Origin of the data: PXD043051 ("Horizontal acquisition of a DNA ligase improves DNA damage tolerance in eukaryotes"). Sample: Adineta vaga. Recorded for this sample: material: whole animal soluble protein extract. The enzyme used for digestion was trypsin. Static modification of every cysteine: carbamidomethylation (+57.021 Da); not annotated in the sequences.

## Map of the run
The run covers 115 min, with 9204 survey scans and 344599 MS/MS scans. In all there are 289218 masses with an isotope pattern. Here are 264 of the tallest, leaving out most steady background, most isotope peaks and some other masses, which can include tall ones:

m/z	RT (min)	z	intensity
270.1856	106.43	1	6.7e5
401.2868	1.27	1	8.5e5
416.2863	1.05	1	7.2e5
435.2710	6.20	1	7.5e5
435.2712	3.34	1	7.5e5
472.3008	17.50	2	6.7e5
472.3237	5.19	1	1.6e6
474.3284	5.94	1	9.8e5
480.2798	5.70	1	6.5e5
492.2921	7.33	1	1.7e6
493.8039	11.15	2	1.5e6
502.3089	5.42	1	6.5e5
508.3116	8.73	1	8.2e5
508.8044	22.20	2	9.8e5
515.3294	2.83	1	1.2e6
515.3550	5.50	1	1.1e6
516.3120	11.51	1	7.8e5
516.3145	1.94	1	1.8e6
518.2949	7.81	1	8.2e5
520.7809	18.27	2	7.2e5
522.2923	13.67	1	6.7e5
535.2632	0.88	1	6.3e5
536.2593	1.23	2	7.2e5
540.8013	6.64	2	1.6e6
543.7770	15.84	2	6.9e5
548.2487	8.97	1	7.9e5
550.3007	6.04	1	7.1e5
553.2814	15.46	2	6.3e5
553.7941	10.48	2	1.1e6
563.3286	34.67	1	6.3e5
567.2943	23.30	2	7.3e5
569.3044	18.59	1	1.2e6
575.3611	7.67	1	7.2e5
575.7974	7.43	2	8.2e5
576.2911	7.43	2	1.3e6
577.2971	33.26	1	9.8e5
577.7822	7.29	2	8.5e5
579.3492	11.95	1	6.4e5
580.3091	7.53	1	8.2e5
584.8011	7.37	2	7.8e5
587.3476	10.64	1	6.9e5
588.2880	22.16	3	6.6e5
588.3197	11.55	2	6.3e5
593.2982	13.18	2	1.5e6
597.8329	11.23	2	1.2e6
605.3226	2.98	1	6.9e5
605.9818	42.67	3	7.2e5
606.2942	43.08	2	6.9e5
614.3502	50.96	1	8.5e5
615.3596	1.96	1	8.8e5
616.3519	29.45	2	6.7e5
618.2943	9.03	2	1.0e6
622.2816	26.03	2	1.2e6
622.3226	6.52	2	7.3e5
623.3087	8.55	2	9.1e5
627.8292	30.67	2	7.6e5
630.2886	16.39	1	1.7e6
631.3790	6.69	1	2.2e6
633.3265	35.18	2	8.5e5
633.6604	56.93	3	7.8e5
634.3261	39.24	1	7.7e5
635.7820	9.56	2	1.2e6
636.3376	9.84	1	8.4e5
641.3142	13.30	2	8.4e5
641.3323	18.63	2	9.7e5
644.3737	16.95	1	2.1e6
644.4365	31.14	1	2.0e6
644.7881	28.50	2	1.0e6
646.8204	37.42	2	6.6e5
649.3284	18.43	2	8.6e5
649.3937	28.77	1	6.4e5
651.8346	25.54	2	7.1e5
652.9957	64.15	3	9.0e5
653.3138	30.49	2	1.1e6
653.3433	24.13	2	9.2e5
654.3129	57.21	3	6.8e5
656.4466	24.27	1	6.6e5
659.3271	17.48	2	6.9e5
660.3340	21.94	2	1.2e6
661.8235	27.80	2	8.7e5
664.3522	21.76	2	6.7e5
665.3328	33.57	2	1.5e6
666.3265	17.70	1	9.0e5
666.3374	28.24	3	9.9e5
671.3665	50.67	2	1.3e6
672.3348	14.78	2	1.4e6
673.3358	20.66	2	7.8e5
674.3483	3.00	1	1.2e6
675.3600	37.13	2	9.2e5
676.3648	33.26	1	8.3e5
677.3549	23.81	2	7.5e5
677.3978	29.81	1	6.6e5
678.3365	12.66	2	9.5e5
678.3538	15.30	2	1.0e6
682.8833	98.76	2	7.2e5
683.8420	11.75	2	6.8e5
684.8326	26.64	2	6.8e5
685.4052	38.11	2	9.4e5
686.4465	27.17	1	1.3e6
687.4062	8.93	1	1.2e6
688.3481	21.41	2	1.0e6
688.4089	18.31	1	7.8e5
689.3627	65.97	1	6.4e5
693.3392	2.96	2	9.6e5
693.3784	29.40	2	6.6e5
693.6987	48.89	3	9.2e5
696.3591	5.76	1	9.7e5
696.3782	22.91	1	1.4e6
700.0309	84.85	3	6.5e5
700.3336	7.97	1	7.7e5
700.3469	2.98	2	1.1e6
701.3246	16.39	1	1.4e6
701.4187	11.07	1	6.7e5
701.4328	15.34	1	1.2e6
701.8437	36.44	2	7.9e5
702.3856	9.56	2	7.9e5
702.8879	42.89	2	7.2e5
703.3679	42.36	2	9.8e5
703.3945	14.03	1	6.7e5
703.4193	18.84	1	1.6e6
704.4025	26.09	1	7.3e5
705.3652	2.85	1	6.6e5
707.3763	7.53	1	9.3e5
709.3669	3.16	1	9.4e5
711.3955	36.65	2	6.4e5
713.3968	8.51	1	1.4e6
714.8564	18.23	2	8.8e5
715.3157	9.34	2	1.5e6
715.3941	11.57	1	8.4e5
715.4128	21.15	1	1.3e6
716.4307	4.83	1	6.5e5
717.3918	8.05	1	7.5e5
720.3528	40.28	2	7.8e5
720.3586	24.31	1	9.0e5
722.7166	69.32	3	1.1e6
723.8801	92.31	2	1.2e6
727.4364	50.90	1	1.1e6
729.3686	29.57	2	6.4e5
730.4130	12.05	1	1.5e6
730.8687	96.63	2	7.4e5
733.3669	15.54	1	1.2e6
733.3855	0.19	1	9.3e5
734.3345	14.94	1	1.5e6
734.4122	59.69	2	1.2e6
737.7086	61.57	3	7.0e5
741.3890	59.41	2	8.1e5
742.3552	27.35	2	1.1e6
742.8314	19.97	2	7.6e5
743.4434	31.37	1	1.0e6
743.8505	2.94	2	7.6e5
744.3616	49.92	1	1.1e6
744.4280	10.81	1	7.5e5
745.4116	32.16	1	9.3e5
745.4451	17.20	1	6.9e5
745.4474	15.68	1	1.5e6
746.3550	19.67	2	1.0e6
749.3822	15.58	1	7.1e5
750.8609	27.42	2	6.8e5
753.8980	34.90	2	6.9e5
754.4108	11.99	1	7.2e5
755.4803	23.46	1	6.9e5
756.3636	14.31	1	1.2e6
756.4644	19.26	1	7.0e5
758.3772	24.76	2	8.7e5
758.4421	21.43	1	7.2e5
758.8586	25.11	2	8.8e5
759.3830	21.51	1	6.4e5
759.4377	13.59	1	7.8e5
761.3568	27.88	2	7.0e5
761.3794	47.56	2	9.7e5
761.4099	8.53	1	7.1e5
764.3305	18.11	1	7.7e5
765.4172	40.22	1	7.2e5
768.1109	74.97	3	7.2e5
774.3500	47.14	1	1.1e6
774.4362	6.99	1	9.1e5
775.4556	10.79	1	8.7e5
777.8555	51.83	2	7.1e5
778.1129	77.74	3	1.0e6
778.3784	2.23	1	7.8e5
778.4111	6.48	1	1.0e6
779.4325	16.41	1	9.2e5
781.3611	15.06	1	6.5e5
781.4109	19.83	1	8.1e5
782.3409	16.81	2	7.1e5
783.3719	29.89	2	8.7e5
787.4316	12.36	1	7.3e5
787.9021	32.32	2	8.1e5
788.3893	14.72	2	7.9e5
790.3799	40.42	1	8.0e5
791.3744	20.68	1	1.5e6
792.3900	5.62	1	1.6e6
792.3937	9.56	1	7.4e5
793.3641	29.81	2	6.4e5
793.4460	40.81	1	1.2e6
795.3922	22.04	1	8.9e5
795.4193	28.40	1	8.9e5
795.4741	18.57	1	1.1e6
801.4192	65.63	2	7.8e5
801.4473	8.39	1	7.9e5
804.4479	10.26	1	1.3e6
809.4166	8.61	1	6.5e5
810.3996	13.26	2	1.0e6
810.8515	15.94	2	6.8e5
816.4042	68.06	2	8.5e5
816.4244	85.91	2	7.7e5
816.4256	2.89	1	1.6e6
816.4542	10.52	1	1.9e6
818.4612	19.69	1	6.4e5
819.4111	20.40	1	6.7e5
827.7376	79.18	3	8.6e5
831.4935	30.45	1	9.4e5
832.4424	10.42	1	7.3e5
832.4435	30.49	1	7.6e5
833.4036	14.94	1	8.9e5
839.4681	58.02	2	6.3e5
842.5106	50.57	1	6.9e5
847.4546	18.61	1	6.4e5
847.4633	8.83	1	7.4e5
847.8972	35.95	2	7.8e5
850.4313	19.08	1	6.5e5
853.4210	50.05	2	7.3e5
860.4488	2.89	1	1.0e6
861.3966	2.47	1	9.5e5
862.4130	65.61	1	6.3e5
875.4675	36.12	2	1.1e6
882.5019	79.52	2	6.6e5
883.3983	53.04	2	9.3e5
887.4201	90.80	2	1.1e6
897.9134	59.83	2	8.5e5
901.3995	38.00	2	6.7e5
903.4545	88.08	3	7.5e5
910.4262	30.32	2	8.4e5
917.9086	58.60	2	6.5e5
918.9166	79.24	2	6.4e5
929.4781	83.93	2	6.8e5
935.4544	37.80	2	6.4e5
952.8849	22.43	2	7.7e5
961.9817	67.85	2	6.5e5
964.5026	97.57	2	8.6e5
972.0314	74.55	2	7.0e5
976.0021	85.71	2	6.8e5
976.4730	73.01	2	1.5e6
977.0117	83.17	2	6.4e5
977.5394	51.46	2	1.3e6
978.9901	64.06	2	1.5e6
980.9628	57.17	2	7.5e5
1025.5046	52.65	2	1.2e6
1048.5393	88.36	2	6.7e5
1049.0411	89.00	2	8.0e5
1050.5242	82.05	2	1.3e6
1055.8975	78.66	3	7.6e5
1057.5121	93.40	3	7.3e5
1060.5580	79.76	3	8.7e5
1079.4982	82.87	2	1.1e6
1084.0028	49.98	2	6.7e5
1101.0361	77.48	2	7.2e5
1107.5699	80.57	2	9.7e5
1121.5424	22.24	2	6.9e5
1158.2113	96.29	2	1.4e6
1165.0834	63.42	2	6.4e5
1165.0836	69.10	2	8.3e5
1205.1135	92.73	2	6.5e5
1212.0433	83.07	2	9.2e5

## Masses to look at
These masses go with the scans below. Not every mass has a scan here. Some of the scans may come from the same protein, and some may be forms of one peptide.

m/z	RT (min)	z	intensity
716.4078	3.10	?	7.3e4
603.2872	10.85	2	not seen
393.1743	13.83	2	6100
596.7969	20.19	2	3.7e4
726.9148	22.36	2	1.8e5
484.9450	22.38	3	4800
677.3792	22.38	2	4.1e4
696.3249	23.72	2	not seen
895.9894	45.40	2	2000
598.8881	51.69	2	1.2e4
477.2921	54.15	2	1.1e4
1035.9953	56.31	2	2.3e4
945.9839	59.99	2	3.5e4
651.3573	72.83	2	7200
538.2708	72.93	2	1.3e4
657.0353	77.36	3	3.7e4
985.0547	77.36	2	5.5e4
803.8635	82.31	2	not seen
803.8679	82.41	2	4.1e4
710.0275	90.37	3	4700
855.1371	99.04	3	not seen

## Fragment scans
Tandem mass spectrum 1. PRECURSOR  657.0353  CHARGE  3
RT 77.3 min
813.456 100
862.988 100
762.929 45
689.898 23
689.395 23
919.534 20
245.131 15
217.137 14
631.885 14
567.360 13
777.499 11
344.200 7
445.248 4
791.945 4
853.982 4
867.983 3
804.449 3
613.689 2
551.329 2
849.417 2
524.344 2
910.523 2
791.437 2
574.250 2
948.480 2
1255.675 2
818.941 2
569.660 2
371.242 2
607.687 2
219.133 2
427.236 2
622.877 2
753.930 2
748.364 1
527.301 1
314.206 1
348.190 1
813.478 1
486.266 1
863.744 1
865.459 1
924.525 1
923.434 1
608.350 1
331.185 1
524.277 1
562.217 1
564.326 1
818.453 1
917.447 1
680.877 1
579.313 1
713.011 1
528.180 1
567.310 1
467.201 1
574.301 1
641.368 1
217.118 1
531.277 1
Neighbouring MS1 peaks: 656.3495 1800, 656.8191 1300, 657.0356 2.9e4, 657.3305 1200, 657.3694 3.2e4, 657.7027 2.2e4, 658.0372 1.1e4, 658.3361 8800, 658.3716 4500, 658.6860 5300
Fragment ions: y(3) at 371.24 | y(5) at 567.36 | y(7) at 777.50 | y(11)(2+) at 631.89 | y(12)(2+) at 689.40 | y(13)(2+) at 762.93 | y(14)(2+) at 813.46 | y(15)(2+) at 862.99 | y(16)(2+) at 919.53 | b(2) at 245.13 | b(3) at 344.20 | b(4) at 445.25 | y(11)-18(2+) at 622.88 | y(12)-17(2+) at 680.88 | y(13)-18(2+) at 753.93 | y(14)-18(2+) at 804.45 | y(15)-18(2+) at 853.98 | y(16)-18(2+) at 910.52 | b(4)-18 at 427.24 | b(5)-18 at 574.30 | a(2) at 217.14 | internal-LVT at 314.21 | internal-VTF at 348.19 | internal-ESLR at 486.27 | y(12)(2+) M+1 at 689.90
Proposed peptide: MLVTFDESLRPLPVPVR (prob. 99%)
From: 26S proteasome non-ATPase regulatory subunit 2 (EDS130_LOCUS25420, A0A814WBX1, Adineta ricciae)

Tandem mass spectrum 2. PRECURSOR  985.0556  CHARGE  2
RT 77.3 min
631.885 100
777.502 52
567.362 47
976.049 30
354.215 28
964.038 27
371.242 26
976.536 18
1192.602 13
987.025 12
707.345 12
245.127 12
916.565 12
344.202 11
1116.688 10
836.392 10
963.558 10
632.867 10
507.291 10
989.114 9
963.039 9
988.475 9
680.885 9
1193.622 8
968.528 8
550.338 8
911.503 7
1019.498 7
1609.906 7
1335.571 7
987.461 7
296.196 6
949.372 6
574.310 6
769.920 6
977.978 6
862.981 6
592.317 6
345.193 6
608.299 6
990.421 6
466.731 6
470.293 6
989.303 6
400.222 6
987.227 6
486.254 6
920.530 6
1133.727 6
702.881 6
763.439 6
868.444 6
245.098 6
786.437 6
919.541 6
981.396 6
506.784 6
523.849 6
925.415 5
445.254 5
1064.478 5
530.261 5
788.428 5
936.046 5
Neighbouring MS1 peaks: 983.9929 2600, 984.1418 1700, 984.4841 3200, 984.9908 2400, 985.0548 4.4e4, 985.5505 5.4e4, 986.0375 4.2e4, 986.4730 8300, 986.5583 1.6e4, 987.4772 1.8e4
Same neutral mass as scan 1, at another charge and at about the same time. The peaks in common include that scan's b(3), b(4), y(3), y(5), y(7), y(11)(2+), y(15)(2+) and y(16)(2+).
Fragment ions: y(3) at 371.24 | y(5) at 567.36 | y(7) at 777.50 | y(9)(2+) at 523.85 | y(10) at 1133.73 | y(11)(2+) at 631.89 | y(15)(2+) at 862.98 | y(16)(2+) at 919.54 | b(2) at 245.13 | b(3) at 344.20 | b(4) at 445.25 | b(5) at 592.32 | b(6) at 707.35 | b(7) at 836.39 | b(10) at 1192.60 | y(3)-17 at 354.22 | y(5)-17 at 550.34 | y(8)-17 at 916.57 | y(10)-17 at 1116.69 | y(12)-17(2+) at 680.89 | b(5)-18 at 574.31 | precursor-18(2+) at 976.05 | precursor-17(2+) at 976.54 | internal-VPV at 296.20
Proposed peptide: MLVTFDESLRPLPVPVR (prob. 99%)
From: 26S proteasome non-ATPase regulatory subunit 2 (EDS130_LOCUS25420, A0A814WBX1, Adineta ricciae)

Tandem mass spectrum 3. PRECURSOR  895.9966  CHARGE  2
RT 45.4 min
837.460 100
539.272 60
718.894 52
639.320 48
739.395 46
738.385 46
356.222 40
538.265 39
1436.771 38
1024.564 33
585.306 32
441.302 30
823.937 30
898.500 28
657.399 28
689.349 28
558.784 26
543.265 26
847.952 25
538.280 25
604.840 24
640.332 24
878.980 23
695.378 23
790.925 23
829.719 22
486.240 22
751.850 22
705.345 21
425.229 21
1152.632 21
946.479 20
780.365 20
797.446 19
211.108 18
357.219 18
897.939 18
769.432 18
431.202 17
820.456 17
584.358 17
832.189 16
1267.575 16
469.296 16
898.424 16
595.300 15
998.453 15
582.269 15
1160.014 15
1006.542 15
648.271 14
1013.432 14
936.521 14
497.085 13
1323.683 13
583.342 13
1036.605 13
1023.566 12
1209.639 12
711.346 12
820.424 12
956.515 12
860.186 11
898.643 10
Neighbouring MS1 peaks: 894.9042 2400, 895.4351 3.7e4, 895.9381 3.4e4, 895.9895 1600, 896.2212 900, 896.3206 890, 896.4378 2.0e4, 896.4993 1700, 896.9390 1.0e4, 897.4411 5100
Fragment ions: y(4) at 538.28 | y(5) at 639.32 | y(6) at 738.39 | y(7) at 837.46 | y(8) at 936.52 | y(9) at 1023.57 | b(3) at 356.22 | b(4) at 469.30 | b(5) at 583.34 | y(7)-17 at 820.42 | y(9)-17 at 1006.54
Proposed peptide: IIEINGQSVVVTPHER (prob. 99%)
From: Uncharacterized protein (XAT740_LOCUS28911, A0A815DJW2, Adineta ricciae)

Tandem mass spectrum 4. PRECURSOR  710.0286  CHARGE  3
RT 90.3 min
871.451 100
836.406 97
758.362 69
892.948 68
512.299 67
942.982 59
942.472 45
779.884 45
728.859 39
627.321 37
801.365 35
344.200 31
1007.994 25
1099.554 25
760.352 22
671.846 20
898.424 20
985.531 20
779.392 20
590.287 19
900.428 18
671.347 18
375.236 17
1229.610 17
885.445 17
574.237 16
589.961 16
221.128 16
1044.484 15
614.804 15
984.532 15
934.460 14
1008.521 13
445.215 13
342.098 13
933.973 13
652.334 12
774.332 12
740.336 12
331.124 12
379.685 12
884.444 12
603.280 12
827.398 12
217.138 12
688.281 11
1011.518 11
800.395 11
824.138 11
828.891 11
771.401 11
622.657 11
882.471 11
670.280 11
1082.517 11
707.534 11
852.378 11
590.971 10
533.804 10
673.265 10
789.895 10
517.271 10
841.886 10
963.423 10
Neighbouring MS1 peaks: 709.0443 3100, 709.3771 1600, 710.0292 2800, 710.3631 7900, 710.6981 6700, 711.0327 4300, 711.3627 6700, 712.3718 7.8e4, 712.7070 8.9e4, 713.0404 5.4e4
Fragment ions: y(3) at 375.24 | y(4) at 512.30 | y(5) at 627.32 | y(6) at 758.36 | y(6)(2+) at 379.69 | y(7) at 871.45 | y(8) at 984.53 | y(9) at 1099.55 | y(10)(2+) at 614.80 | y(11)(2+) at 671.35 | y(12)(2+) at 728.86 | y(13)(2+) at 779.39 | y(14)(2+) at 836.41 | y(15)(2+) at 892.95 | y(16)(2+) at 942.47 | y(17)(2+) at 1007.99 | b(3) at 344.20 | y(14)-18(2+) at 827.40 | y(16)-17(2+) at 933.97 | b(8)-18 at 882.47 | b(9)-18 at 1011.52 | a(2) at 217.14 | internal-NTD at 331.12 | y(11)(2+) M+1 at 671.85 | y(16)(2+) M+1 at 942.98
Proposed peptide: IMVLNTDLEDILMDHSLR (prob. 99%)
From: Uncharacterized protein (XAT740_LOCUS28911, A0A815DJW2, Adineta ricciae)

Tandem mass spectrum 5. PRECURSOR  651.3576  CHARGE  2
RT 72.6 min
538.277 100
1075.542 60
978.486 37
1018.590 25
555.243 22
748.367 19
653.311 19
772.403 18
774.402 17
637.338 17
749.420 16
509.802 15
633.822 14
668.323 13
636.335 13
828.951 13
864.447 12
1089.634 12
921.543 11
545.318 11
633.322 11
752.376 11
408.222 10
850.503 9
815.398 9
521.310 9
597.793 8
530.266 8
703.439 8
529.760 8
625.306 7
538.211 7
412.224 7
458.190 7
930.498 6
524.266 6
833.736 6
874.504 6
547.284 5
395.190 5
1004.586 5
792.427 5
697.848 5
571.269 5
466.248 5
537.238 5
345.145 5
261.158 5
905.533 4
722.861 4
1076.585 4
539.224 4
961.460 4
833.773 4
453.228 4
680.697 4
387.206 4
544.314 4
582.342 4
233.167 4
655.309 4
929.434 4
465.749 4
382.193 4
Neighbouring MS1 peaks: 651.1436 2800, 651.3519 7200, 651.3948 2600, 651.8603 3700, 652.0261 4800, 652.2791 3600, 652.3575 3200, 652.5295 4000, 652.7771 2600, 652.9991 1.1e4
Fragment ions: y(2) at 261.16 | y(3) at 408.22 | y(4) at 521.31 | y(5) at 636.34 | y(6) at 749.42 | y(7) at 864.45 | y(8) at 978.49 | y(9) at 1075.54 | y(9)(2+) at 538.28 | y(8)-17 at 961.46 | y(9)-17(2+) at 529.76 | internal-NDLD at 458.19 | internal-PNDLD at 555.24 | internal-PNDLDI at 668.32 | y(9)-17(2+) M+1 at 530.27
Proposed peptide: LIPNDLDIFNK (prob. 99%)
From: Phosphoenolpyruvate carboxylase (XAT740_LOCUS39485, A0A815T3Z1, Adineta ricciae)
Looks chimeric with: HLMAAEVPNLRPDVLVTEATYGVHVHEPR (5+), giving b(3) at 382.19 | b(4) at 453.23 | b(5) at 524.27 | y(5) at 637.34 | b(6) at 653.31 | b(7) at 752.38 | y(6) at 774.40

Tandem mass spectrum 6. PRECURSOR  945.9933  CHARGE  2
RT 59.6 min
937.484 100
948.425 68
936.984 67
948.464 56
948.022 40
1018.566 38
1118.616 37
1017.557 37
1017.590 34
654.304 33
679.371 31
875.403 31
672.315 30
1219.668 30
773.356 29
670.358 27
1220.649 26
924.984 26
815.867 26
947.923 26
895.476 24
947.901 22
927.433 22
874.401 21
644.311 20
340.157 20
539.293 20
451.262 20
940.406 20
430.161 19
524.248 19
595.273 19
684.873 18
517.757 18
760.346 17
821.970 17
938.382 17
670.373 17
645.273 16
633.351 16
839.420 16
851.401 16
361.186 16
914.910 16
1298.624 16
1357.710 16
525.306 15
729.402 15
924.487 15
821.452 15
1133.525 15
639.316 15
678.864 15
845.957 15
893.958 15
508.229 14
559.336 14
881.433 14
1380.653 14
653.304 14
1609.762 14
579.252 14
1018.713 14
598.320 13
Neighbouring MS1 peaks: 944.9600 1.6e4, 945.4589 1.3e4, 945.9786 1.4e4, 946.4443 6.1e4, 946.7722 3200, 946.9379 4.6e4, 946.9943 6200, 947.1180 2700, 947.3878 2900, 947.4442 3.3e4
Fragment ions: y(3) at 361.19 | y(4) at 524.25 | y(5) at 595.27 | y(7) at 821.45 | y(9) at 1017.56 | y(10) at 1118.62 | y(11) at 1219.67 | y(12)(2+) at 678.86 | y(13)(2+) at 729.40 | y(16)(2+) at 895.48 | b(6) at 672.32 | b(7) at 773.36 | b(8) at 874.40 | y(12)-17(2+) at 670.36 | b(6)-18 at 654.30 | a(6) at 644.31 | precursor-18(2+) at 936.98 | precursor-17(2+) at 937.48 | y(9) M+1 at 1018.57
Proposed peptide: TGFQTHTTPVLLAYGER (prob. 99%)
From: 26S proteasome non-ATPase regulatory subunit 2 (EDS130_LOCUS25420, A0A814WBX1, Adineta ricciae)

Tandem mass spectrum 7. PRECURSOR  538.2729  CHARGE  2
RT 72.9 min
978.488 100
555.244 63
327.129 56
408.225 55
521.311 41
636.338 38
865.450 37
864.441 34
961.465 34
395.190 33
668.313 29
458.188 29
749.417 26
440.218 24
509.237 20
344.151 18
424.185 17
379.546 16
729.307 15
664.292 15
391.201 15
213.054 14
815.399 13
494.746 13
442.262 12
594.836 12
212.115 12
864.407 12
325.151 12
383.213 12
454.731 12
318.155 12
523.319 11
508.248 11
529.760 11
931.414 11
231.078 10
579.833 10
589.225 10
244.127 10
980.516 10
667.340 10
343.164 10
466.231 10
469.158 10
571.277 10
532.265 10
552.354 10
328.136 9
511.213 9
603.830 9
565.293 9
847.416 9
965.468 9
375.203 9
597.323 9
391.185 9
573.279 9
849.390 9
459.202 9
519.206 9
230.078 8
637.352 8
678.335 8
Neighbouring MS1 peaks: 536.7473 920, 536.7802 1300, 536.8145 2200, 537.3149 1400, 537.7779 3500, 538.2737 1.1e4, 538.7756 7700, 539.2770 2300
Relative to scan 5, this peptide measures about 226.17 Da lighter. Recurring here: scan 5's y(3), y(4), y(5), y(6), y(7) and y(8).
Fragment ions: y(3) at 408.23 | y(4) at 521.31 | y(5) at 636.34 | y(6) at 749.42 | y(7) at 864.44 | y(8) at 978.49 | b(3) at 327.13 | b(4) at 440.22 | b(5) at 555.24 | b(6) at 668.31 | b(7) at 815.40 | y(2)-17 at 244.13 | y(3)-17 at 391.20 | y(7)-17 at 847.42 | y(8)-17 at 961.47 | precursor-17(2+) at 529.76 | internal-ND at 230.08 | internal-NDL at 343.16 | internal-IFN at 375.20 | internal-NDLD at 458.19 | y(7) M+1 at 865.45
Proposed peptide: PNDLDIFNK (prob. 99%)
From: Phosphoenolpyruvate carboxylase (XAT740_LOCUS39485, A0A815T3Z1, Adineta ricciae)

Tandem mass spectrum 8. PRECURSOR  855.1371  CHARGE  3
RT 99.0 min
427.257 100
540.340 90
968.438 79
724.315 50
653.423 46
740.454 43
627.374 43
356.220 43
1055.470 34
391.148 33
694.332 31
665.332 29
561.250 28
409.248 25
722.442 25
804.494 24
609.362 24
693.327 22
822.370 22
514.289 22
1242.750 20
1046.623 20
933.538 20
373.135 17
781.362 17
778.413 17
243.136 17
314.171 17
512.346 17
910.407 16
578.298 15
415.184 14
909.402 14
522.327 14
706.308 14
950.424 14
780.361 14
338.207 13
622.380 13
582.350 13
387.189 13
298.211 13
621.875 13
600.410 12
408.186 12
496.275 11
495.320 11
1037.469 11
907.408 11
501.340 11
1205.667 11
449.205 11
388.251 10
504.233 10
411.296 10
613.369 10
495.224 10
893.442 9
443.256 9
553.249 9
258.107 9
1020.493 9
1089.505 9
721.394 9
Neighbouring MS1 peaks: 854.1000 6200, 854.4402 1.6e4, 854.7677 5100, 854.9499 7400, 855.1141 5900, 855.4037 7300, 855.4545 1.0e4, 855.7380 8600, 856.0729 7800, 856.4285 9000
Fragment ions: y(3) at 388.25 | y(4) at 501.34 | y(5) at 600.41 | y(7) at 804.49 | y(8) at 933.54 | y(9) at 1046.62 | y(11) at 1242.75 | y(11)(2+) at 621.88 | b(3) at 314.17 | b(8) at 907.41 | y(11)-17(2+) at 613.37 | b(10)-18 at 1089.51 | y(11)(2+) M+1 at 622.38
Proposed peptide: AELATEEYVTLTPVLEGFVILQK (prob. 90%)
From: 26S proteasome non-ATPase regulatory subunit 2 (EDS130_LOCUS25420, A0A814WBX1, Adineta ricciae)

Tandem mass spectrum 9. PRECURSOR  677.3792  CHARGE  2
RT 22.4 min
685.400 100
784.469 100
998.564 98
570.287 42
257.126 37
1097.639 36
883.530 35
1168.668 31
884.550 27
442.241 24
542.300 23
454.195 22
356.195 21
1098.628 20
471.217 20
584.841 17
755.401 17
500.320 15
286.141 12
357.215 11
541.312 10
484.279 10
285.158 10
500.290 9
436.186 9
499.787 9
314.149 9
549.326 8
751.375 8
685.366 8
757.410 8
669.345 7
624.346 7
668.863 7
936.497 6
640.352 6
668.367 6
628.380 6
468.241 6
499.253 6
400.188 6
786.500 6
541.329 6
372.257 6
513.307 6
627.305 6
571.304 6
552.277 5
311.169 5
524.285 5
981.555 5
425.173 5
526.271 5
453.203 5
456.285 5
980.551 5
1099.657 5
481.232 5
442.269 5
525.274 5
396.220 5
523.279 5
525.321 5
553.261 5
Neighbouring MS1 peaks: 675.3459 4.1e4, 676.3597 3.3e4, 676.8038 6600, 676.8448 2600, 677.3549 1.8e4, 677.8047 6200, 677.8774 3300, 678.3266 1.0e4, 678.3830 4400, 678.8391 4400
Fragment ions: y(3) at 372.26 | y(5) at 500.32 | y(6) at 628.38 | y(7) at 685.40 | y(8) at 784.47 | y(9) at 883.53 | y(9)(2+) at 442.27 | y(10) at 998.56 | y(10)(2+) at 499.79 | y(11) at 1097.64 | y(11)(2+) at 549.33 | y(12) at 1168.67 | y(12)(2+) at 584.84 | b(3) at 257.13 | b(4) at 356.20 | b(5) at 471.22 | b(6) at 570.29 | b(7) at 669.35 | y(10)-18 at 980.55 | y(10)-17 at 981.56 | y(13)-17(2+) at 640.35 | b(5)-18 at 453.20 | b(5)-17 at 454.20 | b(6)-18 at 552.28 | b(6)-17 at 553.26 | precursor-18(2+) at 668.37 | precursor-17(2+) at 668.86 | internal-VGQ at 285.16 | internal-AVD at 286.14 | internal-GQAG at 314.15 | y(10)(2+) M+1 at 500.29
Proposed peptide: GQAVDVVGQAGKPK (prob. 99%)
From: 26S proteasome non-ATPase regulatory subunit 2 (EDS130_LOCUS25420, A0A814WBX1, Adineta ricciae)

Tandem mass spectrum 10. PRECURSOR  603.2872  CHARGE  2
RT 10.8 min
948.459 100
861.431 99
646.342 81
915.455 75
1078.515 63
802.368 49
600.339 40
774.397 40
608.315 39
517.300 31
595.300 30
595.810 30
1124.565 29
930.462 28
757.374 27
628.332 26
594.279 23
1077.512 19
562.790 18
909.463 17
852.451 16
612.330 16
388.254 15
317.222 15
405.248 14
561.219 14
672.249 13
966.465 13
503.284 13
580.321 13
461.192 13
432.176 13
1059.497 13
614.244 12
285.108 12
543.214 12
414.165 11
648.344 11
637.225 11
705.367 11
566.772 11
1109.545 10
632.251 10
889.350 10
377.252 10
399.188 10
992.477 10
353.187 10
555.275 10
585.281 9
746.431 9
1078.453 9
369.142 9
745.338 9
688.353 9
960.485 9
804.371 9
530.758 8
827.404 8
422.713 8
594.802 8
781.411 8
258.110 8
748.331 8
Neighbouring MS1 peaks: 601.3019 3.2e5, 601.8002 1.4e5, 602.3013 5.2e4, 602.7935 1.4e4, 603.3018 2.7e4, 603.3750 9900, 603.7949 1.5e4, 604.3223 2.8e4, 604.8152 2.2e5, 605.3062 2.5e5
Fragment ions: y(3) at 317.22 | y(4) at 388.25 | y(5) at 517.30 | y(6) at 646.34 | y(7) at 774.40 | y(8) at 861.43 | y(9) at 948.46 | y(10) at 1077.51 | b(3) at 258.11 | b(5) at 432.18 | b(9) at 889.35 | y(6)-18 at 628.33 | y(7)-17 at 757.37 | y(8)-17(2+) at 422.71 | y(9)-18 at 930.46 | y(10)-18 at 1059.50 | b(5)-18 at 414.17 | b(6)-17 at 543.21 | b(7)-17 at 672.25 | precursor-18(2+) at 594.28
Proposed peptide: GAESSQEEALGK (prob. 99%)
From: Phosphoenolpyruvate carboxylase (XAT740_LOCUS39485, A0A815T3Z1, Adineta ricciae)

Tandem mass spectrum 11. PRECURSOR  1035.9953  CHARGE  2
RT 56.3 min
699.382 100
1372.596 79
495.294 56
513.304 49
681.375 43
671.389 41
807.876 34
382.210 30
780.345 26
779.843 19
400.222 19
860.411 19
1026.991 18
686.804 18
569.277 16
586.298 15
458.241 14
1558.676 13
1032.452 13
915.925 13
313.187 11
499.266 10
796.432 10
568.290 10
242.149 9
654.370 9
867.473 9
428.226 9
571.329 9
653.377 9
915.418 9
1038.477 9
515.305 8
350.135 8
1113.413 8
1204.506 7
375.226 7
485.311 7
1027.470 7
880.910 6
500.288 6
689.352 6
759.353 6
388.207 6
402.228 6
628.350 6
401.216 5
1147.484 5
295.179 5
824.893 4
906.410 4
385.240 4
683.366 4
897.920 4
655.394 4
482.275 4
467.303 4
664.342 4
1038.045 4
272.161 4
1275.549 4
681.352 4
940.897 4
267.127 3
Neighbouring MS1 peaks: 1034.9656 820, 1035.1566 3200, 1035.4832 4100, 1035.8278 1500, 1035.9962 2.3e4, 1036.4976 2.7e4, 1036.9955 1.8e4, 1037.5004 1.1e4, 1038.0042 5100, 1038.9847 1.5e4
Fragment ions: y(3) at 375.23 | y(6) at 689.35 | y(8) at 860.41 | y(10) at 1032.45 | y(11) at 1147.48 | y(12) at 1204.51 | y(13) at 1275.55 | y(14) at 1372.60 | y(14)(2+) at 686.80 | y(15) at 1558.68 | y(15)(2+) at 779.84 | y(18)(2+) at 915.42 | b(2) at 242.15 | b(3) at 313.19 | b(4) at 400.22 | b(5) at 513.30 | b(6) at 699.38 | b(7) at 796.43 | b(8) at 867.47 | y(18)-18(2+) at 906.41 | b(3)-18 at 295.18 | b(4)-18 at 382.21 | b(5)-18 at 495.29 | b(6)-18 at 681.38 | a(5) at 485.31 | a(6) at 671.39 | precursor-18(2+) at 1026.99 | precursor-17(2+) at 1027.47 | internal-ASI at 272.16 | internal-ASIW at 458.24 | y(15)(2+) M+1 at 780.35 | y(18)(2+) M+1 at 915.93
Proposed peptide: IQASIWPAGDGDGNENADIK (prob. 99%)
From: Phosphoenolpyruvate carboxylase (XAT740_LOCUS39485, A0A815T3Z1, Adineta ricciae)

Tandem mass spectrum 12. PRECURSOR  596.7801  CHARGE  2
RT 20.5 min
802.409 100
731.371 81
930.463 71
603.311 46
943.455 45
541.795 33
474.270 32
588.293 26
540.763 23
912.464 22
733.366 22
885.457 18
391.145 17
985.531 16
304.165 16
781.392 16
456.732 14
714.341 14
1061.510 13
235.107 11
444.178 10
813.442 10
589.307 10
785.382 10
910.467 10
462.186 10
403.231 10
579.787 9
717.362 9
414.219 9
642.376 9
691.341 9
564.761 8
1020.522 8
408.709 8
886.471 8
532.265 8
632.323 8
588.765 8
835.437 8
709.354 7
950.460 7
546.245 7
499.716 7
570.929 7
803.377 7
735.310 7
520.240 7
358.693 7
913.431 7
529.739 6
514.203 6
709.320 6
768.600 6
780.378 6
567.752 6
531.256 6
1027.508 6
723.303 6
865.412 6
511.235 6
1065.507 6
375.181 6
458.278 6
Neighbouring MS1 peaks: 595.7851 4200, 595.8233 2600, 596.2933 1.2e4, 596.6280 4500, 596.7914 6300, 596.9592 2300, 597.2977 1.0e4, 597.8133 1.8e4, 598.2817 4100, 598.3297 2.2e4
Fragment ions: y(2) at 304.17 | y(3) at 403.23 | y(4) at 474.27 | y(5) at 603.31 | y(6) at 731.37 | y(7) at 802.41 | y(8) at 930.46 | y(9) at 1061.51 | y(9)(2+) at 531.26 | b(3) at 391.15 | b(4) at 462.19 | y(6)-17 at 714.34 | y(7)-17 at 785.38 | y(8)-18 at 912.46 | y(8)-17 at 913.43 | y(8)-18(2+) at 456.73 | b(4)-18 at 444.18
Proposed peptide: MMQAQEAVER (prob. 99%)
From: Uncharacterized protein (XAT740_LOCUS28911, A0A815DJW2, Adineta ricciae)

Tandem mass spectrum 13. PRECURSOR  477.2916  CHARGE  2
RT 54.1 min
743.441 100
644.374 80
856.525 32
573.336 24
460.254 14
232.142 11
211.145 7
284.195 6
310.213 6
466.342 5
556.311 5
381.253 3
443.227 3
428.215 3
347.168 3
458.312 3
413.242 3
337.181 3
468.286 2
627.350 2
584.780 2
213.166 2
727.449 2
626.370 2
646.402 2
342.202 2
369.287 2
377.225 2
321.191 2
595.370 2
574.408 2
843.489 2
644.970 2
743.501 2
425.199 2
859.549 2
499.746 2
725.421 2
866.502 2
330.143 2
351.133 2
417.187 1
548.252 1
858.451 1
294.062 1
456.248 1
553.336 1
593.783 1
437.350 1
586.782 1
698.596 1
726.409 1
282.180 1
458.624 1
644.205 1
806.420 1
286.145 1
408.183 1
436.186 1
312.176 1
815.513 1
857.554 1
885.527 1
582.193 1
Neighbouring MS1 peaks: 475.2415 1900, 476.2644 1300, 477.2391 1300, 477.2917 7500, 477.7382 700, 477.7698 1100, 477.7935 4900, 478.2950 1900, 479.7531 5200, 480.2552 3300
Fragment ions: y(2) at 232.14 | y(3) at 347.17 | y(4) at 460.25 | y(5) at 573.34 | y(6) at 644.37 | y(7) at 743.44 | y(8) at 856.53 | b(2) at 211.15 | b(3) at 310.21 | b(4) at 381.25 | y(3)-17 at 330.14 | y(4)-17 at 443.23 | y(5)-17 at 556.31 | y(6)-18 at 626.37 | y(6)-17 at 627.35 | y(7)-17 at 726.41 | precursor-18(2+) at 468.29 | internal-LLD at 342.20 | internal-ALLD at 413.24
Proposed peptide: PLVALLDGR (prob. 90%)

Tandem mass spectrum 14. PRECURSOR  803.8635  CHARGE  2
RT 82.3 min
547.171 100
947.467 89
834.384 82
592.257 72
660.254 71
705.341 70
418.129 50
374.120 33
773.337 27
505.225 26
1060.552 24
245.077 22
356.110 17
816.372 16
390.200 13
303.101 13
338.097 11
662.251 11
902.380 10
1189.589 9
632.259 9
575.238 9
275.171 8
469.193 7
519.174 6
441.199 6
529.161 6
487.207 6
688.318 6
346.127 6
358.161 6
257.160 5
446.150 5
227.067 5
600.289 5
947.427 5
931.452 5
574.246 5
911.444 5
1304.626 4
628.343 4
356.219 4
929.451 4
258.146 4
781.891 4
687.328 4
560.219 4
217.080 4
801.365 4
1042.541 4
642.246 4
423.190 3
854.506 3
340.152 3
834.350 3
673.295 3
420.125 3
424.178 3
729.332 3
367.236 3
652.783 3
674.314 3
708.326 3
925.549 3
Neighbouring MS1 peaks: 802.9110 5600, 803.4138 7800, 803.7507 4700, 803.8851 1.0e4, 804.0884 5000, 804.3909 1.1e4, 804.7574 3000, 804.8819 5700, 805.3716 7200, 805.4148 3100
Fragment ions: y(2) at 275.17 | y(3) at 390.20 | y(4) at 505.23 | y(5) at 592.26 | y(6) at 705.34 | y(7) at 834.38 | y(8) at 947.47 | y(9) at 1060.55 | y(10) at 1189.59 | y(11) at 1304.63 | b(2) at 303.10 | b(3) at 418.13 | b(4) at 547.17 | b(5) at 660.25 | b(6) at 773.34 | b(7) at 902.38 | y(2)-18 at 257.16 | y(2)-17 at 258.15 | y(5)-18 at 574.25 | y(6)-18 at 687.33 | y(6)-17 at 688.32 | y(7)-18 at 816.37 | y(8)-18 at 929.45 | y(9)-18 at 1042.54 | y(12)-18(2+) at 708.33 | b(4)-18 at 529.16 | b(5)-18 at 642.25 | a(4) at 519.17 | a(5) at 632.26 | internal-ED-28 at 217.08 | internal-ED-18 at 227.07 | internal-ED at 245.08 | internal-DEI-18 at 340.15 | internal-EDE-18 at 356.11 | internal-EIL at 356.22 | internal-DEI at 358.16 | internal-EDE at 374.12 | internal-SDDQ at 446.15 | internal-EDEI at 487.21
Proposed peptide: (+42.01)-MEDEILELSDDQK (prob. 99%)
From: Phosphoenolpyruvate carboxylase (XAT740_LOCUS39485, A0A815T3Z1, Adineta ricciae)

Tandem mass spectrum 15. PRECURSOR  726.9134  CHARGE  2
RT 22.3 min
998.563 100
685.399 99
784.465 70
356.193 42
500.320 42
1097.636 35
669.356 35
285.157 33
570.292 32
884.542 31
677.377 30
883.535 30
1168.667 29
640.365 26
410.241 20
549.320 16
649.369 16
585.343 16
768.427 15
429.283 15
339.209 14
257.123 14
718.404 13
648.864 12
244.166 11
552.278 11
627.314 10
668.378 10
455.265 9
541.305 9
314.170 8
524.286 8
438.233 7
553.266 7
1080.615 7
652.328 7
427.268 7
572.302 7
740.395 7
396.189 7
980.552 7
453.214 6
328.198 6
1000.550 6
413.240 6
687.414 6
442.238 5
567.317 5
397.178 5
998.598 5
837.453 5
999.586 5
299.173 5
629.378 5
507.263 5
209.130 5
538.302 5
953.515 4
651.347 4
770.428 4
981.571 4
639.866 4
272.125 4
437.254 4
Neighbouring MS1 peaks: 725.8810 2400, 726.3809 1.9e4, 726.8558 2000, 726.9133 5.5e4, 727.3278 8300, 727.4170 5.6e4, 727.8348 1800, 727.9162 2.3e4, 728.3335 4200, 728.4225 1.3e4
Against scan 9, this peptide measures about 99.07 Da heavier. The peaks in common include that scan's y(5), y(7), y(8), y(9), y(10), y(11), y(11)(2+) and y(12). Moved by the same mass: that scan's b(3) to 356.19 (b(4) here), b(4) to 455.27 (b(5) here), b(5) to 570.29 (b(6) here), b(6) to 669.36 (b(7) here), b(7) to 768.43 (b(8) here).
Fragment ions: y(2) at 244.17 | y(4) at 429.28 | y(5) at 500.32 | y(7) at 685.40 | y(8) at 784.47 | y(9) at 883.54 | y(10) at 998.56 | y(11) at 1097.64 | y(11)(2+) at 549.32 | y(12) at 1168.67 | y(13)(2+) at 648.86 | y(14)(2+) at 677.38 | b(3) at 285.16 | b(4) at 356.19 | b(5) at 455.27 | b(6) at 570.29 | b(7) at 669.36 | b(8) at 768.43 | b(10) at 953.52 | y(7)-17 at 668.38 | y(10)-18 at 980.55 | y(11)-17 at 1080.62 | y(13)-18(2+) at 639.87 | y(13)-17(2+) at 640.37 | b(5)-18 at 437.25 | b(5)-17 at 438.23 | b(6)-18 at 552.28 | b(6)-17 at 553.27 | b(7)-18 at 651.35 | b(7)-17 at 652.33 | a(4) at 328.20 | a(5) at 427.27 | precursor-17(2+) at 718.40 | internal-GQA at 257.12 | internal-QAV at 299.17 | internal-VDV at 314.17 | internal-VDVV at 413.24 | y(13)(2+) M+1 at 649.37 | y(9) M+1 at 884.54
Proposed peptide: VGQAVDVVGQAGKPK (prob. 99%)
From: 26S proteasome non-ATPase regulatory subunit 2 (EDS130_LOCUS25420, A0A814WBX1, Adineta ricciae)

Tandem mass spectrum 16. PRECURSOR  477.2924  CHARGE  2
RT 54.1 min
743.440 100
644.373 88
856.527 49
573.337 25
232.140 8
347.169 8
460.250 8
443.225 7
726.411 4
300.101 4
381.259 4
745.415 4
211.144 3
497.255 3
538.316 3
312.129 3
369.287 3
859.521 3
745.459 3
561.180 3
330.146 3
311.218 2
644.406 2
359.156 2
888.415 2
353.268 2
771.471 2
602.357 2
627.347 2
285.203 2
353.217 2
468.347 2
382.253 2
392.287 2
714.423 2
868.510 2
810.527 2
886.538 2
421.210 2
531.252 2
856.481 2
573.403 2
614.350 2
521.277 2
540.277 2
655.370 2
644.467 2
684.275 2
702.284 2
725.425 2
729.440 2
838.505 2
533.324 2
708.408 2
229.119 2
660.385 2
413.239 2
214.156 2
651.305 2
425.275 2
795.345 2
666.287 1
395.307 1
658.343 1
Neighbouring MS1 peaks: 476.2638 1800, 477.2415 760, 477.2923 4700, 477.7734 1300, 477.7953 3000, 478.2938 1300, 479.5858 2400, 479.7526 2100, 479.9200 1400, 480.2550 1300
Same precursor as scan 13 and at about the same time. The peaks in common include that scan's b(2), y(2), y(3), y(4), y(5), y(6), y(7) and y(8).
Fragment ions: y(2) at 232.14 | y(3) at 347.17 | y(4) at 460.25 | y(5) at 573.34 | y(6) at 644.37 | y(7) at 743.44 | y(8) at 856.53 | b(2) at 211.14 | y(3)-17 at 330.15 | y(4)-17 at 443.23 | y(6)-17 at 627.35 | y(7)-18 at 725.43 | y(7)-17 at 726.41 | y(8)-18 at 838.51 | internal-LD at 229.12 | internal-ALLD at 413.24
Proposed peptide: PLVALLDGR (prob. 90%)

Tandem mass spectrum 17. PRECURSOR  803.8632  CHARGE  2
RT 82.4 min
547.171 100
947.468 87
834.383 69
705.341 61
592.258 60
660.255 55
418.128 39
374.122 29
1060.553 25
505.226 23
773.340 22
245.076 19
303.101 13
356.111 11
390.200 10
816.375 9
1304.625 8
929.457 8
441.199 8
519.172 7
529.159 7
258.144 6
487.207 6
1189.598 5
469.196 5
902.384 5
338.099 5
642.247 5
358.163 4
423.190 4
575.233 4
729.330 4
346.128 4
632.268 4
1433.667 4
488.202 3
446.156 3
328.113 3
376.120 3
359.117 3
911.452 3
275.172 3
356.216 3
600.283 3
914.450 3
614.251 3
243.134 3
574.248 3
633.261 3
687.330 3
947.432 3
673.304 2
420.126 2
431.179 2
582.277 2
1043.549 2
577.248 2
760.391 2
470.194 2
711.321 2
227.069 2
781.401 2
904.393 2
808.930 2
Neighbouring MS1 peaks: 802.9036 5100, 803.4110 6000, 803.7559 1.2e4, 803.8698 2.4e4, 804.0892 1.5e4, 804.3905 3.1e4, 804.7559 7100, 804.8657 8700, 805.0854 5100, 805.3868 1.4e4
The same precursor as scan 14 and at about the same time. The peaks in common include scan 14's y(4), y(5), y(6), y(7), y(8), y(9), y(10) and y(11).
Fragment ions: y(2) at 275.17 | y(3) at 390.20 | y(4) at 505.23 | y(5) at 592.26 | y(6) at 705.34 | y(7) at 834.38 | y(8) at 947.47 | y(9) at 1060.55 | y(10) at 1189.60 | y(11) at 1304.63 | y(12) at 1433.67 | b(2) at 303.10 | b(3) at 418.13 | b(4) at 547.17 | b(5) at 660.26 | b(6) at 773.34 | b(7) at 902.38 | y(2)-17 at 258.14 | y(4)-17 at 488.20 | y(5)-18 at 574.25 | y(5)-17 at 575.23 | y(6)-18 at 687.33 | y(7)-18 at 816.38 | y(8)-18 at 929.46 | b(4)-18 at 529.16 | b(5)-18 at 642.25 | a(4) at 519.17 | internal-EI at 243.13 | internal-ED at 245.08 | internal-EDE-18 at 356.11 | internal-EIL at 356.22 | internal-DEI at 358.16 | internal-EDE at 374.12 | internal-LSDD at 431.18 | internal-SDDQ at 446.16 | internal-EDEI at 487.21
Proposed peptide: (+42.01)-MEDEILELSDDQK (prob. 99%)
From: Phosphoenolpyruvate carboxylase (XAT740_LOCUS39485, A0A815T3Z1, Adineta ricciae)

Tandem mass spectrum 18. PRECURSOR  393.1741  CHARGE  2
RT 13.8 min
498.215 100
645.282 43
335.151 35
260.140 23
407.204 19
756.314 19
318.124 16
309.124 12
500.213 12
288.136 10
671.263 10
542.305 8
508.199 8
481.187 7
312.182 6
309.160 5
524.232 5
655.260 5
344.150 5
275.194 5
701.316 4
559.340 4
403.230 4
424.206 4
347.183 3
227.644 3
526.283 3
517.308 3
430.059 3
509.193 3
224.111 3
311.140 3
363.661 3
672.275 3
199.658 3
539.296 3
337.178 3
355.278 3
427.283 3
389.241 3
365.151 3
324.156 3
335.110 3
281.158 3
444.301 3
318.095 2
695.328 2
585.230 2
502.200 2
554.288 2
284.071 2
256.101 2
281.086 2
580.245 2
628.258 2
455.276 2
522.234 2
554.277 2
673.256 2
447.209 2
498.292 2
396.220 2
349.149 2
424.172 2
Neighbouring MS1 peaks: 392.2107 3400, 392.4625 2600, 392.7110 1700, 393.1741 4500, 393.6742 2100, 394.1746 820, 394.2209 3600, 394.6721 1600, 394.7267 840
Fragment ions: no assignments
Proposed peptide: no peptide assigned

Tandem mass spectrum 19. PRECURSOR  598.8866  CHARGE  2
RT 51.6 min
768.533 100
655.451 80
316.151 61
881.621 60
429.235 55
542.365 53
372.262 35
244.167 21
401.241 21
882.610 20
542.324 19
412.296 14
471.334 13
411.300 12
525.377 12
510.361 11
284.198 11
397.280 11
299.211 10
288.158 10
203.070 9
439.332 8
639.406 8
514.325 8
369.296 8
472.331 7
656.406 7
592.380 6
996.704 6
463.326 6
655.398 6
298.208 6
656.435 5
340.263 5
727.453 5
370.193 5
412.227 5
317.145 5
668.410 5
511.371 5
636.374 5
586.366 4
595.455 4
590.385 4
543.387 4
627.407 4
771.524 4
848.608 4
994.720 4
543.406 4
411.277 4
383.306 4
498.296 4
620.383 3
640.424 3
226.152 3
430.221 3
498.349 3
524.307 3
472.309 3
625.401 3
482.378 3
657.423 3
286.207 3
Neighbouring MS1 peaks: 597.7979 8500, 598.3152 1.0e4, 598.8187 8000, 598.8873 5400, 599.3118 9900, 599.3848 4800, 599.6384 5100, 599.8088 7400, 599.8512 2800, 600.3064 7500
Fragment ions: y(2) at 244.17 | y(3) at 372.26 | y(4) at 471.33 | y(5) at 542.37 | y(6) at 655.45 | y(7) at 768.53 | y(8) at 881.62 | y(9) at 994.72 | b(2) at 203.07 | b(3) at 316.15 | b(4) at 429.24 | b(5) at 542.32 | b(6) at 655.40 | b(5)-18 at 524.31 | a(3) at 288.16 | a(4) at 401.24 | a(5) at 514.33 | a(6) at 627.41 | internal-LAV at 284.20 | internal-AVK at 299.21 | internal-LLI at 340.26 | internal-ILAV at 397.28 | internal-LILA at 411.30 | internal-LAVK at 412.30
Proposed peptide: SDLLILAVKPK (prob. 99%)
From: Pyrroline-5-carboxylate reductase 3 (EDS130_LOCUS35456, A0A815KAX0, Adineta ricciae)

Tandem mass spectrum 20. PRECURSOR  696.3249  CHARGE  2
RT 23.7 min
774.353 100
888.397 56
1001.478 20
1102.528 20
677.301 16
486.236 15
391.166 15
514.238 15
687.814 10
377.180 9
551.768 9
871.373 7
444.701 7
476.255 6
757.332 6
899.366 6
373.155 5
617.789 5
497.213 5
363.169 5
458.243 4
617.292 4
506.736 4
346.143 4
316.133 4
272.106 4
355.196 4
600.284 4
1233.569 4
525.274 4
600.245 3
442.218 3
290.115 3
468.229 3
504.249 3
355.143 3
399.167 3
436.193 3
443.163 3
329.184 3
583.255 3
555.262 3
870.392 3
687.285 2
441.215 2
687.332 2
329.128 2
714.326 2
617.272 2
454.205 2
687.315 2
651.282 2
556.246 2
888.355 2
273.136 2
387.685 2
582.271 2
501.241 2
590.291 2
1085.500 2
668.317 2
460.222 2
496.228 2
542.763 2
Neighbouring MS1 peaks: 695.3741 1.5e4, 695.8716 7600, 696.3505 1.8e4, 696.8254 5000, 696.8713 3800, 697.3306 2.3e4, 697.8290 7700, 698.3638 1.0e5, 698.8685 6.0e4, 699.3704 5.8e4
Fragment ions: y(3) at 377.18 | y(4) at 514.24 | y(5) at 677.30 | y(6) at 774.35 | y(6)(2+) at 387.69 | y(7) at 888.40 | y(7)(2+) at 444.70 | y(8) at 1001.48 | y(8)(2+) at 501.24 | y(9) at 1102.53 | y(9)(2+) at 551.77 | y(10) at 1233.57 | y(10)(2+) at 617.29 | b(3) at 290.12 | b(4) at 391.17 | b(5) at 504.25 | y(4)-18 at 496.23 | y(4)-17 at 497.21 | y(6)-17 at 757.33 | y(7)-18 at 870.39 | y(7)-17 at 871.37 | y(7)-17(2+) at 436.19 | y(9)-17 at 1085.50 | y(9)-18(2+) at 542.76 | b(3)-18 at 272.11 | b(4)-18 at 373.16 | b(5)-18 at 486.24 | b(6)-18 at 600.28 | a(4) at 363.17 | a(5) at 476.26 | precursor-18(2+) at 687.32 | precursor-17(2+) at 687.81 | internal-TLN at 329.18 | internal-MTLN at 460.22 | internal-PYHSD at 600.25 | y(10)(2+) M+1 at 617.79
Proposed peptide: GTMTLNPYHSDR (prob. 99%)
From: 26S proteasome non-ATPase regulatory subunit 2 (EDS130_LOCUS25420, A0A814WBX1, Adineta ricciae)

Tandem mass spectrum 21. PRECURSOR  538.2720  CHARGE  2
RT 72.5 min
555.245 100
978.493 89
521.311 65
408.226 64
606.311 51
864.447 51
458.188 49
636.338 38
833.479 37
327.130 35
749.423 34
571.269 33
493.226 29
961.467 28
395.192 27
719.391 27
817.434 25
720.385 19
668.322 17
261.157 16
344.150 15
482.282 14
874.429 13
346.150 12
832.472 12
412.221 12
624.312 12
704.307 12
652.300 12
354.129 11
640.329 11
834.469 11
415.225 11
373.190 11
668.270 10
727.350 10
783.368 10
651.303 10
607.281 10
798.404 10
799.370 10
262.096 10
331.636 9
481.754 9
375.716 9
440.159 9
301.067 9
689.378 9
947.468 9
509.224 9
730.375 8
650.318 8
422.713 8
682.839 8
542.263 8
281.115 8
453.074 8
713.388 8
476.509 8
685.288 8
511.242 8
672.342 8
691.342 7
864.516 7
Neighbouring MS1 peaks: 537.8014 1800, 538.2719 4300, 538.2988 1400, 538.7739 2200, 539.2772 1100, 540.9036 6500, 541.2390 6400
Same precursor as scan 7 and at about the same time. The peaks in common include scan 7's b(5), b(6), y(3), y(4), y(5), y(6), y(7) and y(8).
Fragment ions: y(2) at 261.16 | y(3) at 408.23 | y(4) at 521.31 | y(5) at 636.34 | y(6) at 749.42 | y(7) at 864.45 | y(8) at 978.49 | b(3) at 327.13 | b(5) at 555.25 | b(6) at 668.32 | y(8)-17 at 961.47 | b(6)-18 at 650.32 | b(6)-17 at 651.30 | a(6) at 640.33 | internal-DLD at 344.15 | internal-NDLD at 458.19
Proposed peptide: PNDLDIFNK (prob. 99%)
From: Phosphoenolpyruvate carboxylase (XAT740_LOCUS39485, A0A815T3Z1, Adineta ricciae)

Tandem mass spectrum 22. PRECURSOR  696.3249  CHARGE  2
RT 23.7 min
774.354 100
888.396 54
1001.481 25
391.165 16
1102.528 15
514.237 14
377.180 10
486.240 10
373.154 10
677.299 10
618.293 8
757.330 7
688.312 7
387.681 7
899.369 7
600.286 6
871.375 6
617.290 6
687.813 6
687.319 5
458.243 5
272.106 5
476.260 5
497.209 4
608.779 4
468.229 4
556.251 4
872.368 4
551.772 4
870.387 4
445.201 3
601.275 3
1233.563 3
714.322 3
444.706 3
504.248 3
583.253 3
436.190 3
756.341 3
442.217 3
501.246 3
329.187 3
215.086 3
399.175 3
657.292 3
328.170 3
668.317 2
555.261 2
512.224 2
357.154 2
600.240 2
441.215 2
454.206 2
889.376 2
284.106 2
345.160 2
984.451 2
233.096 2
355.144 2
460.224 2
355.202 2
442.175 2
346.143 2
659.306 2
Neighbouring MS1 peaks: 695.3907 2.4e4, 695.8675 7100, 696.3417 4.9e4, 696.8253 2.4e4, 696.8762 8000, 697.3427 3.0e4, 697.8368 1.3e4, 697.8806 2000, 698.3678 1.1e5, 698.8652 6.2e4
The same precursor as scan 20 and at about the same time. The peaks in common include scan 20's y(7), y(7)(2+), y(8), y(8)(2+), y(9), y(9)(2+), y(10) and y(10)(2+).
Fragment ions: y(3) at 377.18 | y(4) at 514.24 | y(5) at 677.30 | y(6) at 774.35 | y(6)(2+) at 387.68 | y(7) at 888.40 | y(7)(2+) at 444.71 | y(8) at 1001.48 | y(8)(2+) at 501.25 | y(9) at 1102.53 | y(9)(2+) at 551.77 | y(10) at 1233.56 | y(10)(2+) at 617.29 | b(4) at 391.17 | b(5) at 504.25 | b(6) at 618.29 | y(4)-17 at 497.21 | y(6)-18 at 756.34 | y(6)-17 at 757.33 | y(7)-18 at 870.39 | y(7)-17 at 871.38 | y(7)-17(2+) at 436.19 | y(8)-17 at 984.45 | y(10)-17(2+) at 608.78 | y(11)-17(2+) at 659.31 | b(3)-18 at 272.11 | b(4)-18 at 373.15 | b(5)-18 at 486.24 | b(6)-18 at 600.29 | b(6)-17 at 601.28 | precursor-18(2+) at 687.32 | precursor-17(2+) at 687.81 | internal-TM-18 at 215.09 | internal-TM at 233.10 | internal-MTLN at 460.22 | internal-NPYH at 512.22 | internal-PYHSD at 600.24 | precursor-17(2+) M+1 at 688.31
Proposed peptide: GTMTLNPYHSDR (prob. 99%)
From: 26S proteasome non-ATPase regulatory subunit 2 (EDS130_LOCUS25420, A0A814WBX1, Adineta ricciae)

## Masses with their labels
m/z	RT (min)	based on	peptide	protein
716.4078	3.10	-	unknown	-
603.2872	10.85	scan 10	GAESSQEEALGK	Phosphoenolpyruvate carboxylase (A0A815T3Z1)
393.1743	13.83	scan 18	unknown	-
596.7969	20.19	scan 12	MMQAQEAVER	Uncharacterized protein (A0A815DJW2)
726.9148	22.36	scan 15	VGQAVDVVGQAGKPK	26S proteasome non-ATPase regulatory subunit 2 (A0A814WBX1)
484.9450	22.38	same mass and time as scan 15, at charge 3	VGQAVDVVGQAGKPK	26S proteasome non-ATPase regulatory subunit 2 (A0A814WBX1)
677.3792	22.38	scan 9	GQAVDVVGQAGKPK	26S proteasome non-ATPase regulatory subunit 2 (A0A814WBX1)
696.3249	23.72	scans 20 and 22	GTMTLNPYHSDR	26S proteasome non-ATPase regulatory subunit 2 (A0A814WBX1)
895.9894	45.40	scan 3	IIEINGQSVVVTPHER	Uncharacterized protein (A0A815DJW2)
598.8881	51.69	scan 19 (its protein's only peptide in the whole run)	SDLLILAVKPK	Pyrroline-5-carboxylate reductase 3 (A0A815KAX0) (rests on one peptide)
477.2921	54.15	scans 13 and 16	PLVALLDGR	-
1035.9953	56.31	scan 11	IQASIWPAGDGDGNENADIK	Phosphoenolpyruvate carboxylase (A0A815T3Z1)
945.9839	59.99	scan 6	TGFQTHTTPVLLAYGER	26S proteasome non-ATPase regulatory subunit 2 (A0A814WBX1)
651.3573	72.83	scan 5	LIPNDLDIFNK	Phosphoenolpyruvate carboxylase (A0A815T3Z1)
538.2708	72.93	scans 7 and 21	PNDLDIFNK	Phosphoenolpyruvate carboxylase (A0A815T3Z1)
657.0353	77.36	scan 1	MLVTFDESLRPLPVPVR	26S proteasome non-ATPase regulatory subunit 2 (A0A814WBX1)
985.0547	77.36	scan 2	MLVTFDESLRPLPVPVR	26S proteasome non-ATPase regulatory subunit 2 (A0A814WBX1)
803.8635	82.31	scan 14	(+42.01)-MEDEILELSDDQK	Phosphoenolpyruvate carboxylase (A0A815T3Z1)
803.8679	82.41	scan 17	(+42.01)-MEDEILELSDDQK	Phosphoenolpyruvate carboxylase (A0A815T3Z1)
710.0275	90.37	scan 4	IMVLNTDLEDILMDHSLR	Uncharacterized protein (A0A815DJW2)
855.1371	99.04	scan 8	AELATEEYVTLTPVLEGFVILQK	26S proteasome non-ATPase regulatory subunit 2 (A0A814WBX1)

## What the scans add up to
- Scans 1, 2, 6, 8, 9, 15, 20 and 22: 6 peptides of 26S proteasome non-ATPase regulatory subunit 2 (EDS130_LOCUS25420, A0A814WBX1, Adineta ricciae). These scans cover residues 763-774, 818-849 and 852-891 of its 897 residues.
- Scans 3, 4 and 12: 3 peptides of Uncharacterized protein (XAT740_LOCUS28911, A0A815DJW2, Adineta ricciae). These scans cover residues 559-568, 591-608 and 857-872 of its 906 residues.
- Scans 5, 7, 10, 11, 14, 17 and 21: 5 peptides of Phosphoenolpyruvate carboxylase (XAT740_LOCUS39485, A0A815T3Z1, Adineta ricciae). These scans cover residues 1-13, 235-254, 403-413 and 500-511 of its 922 residues.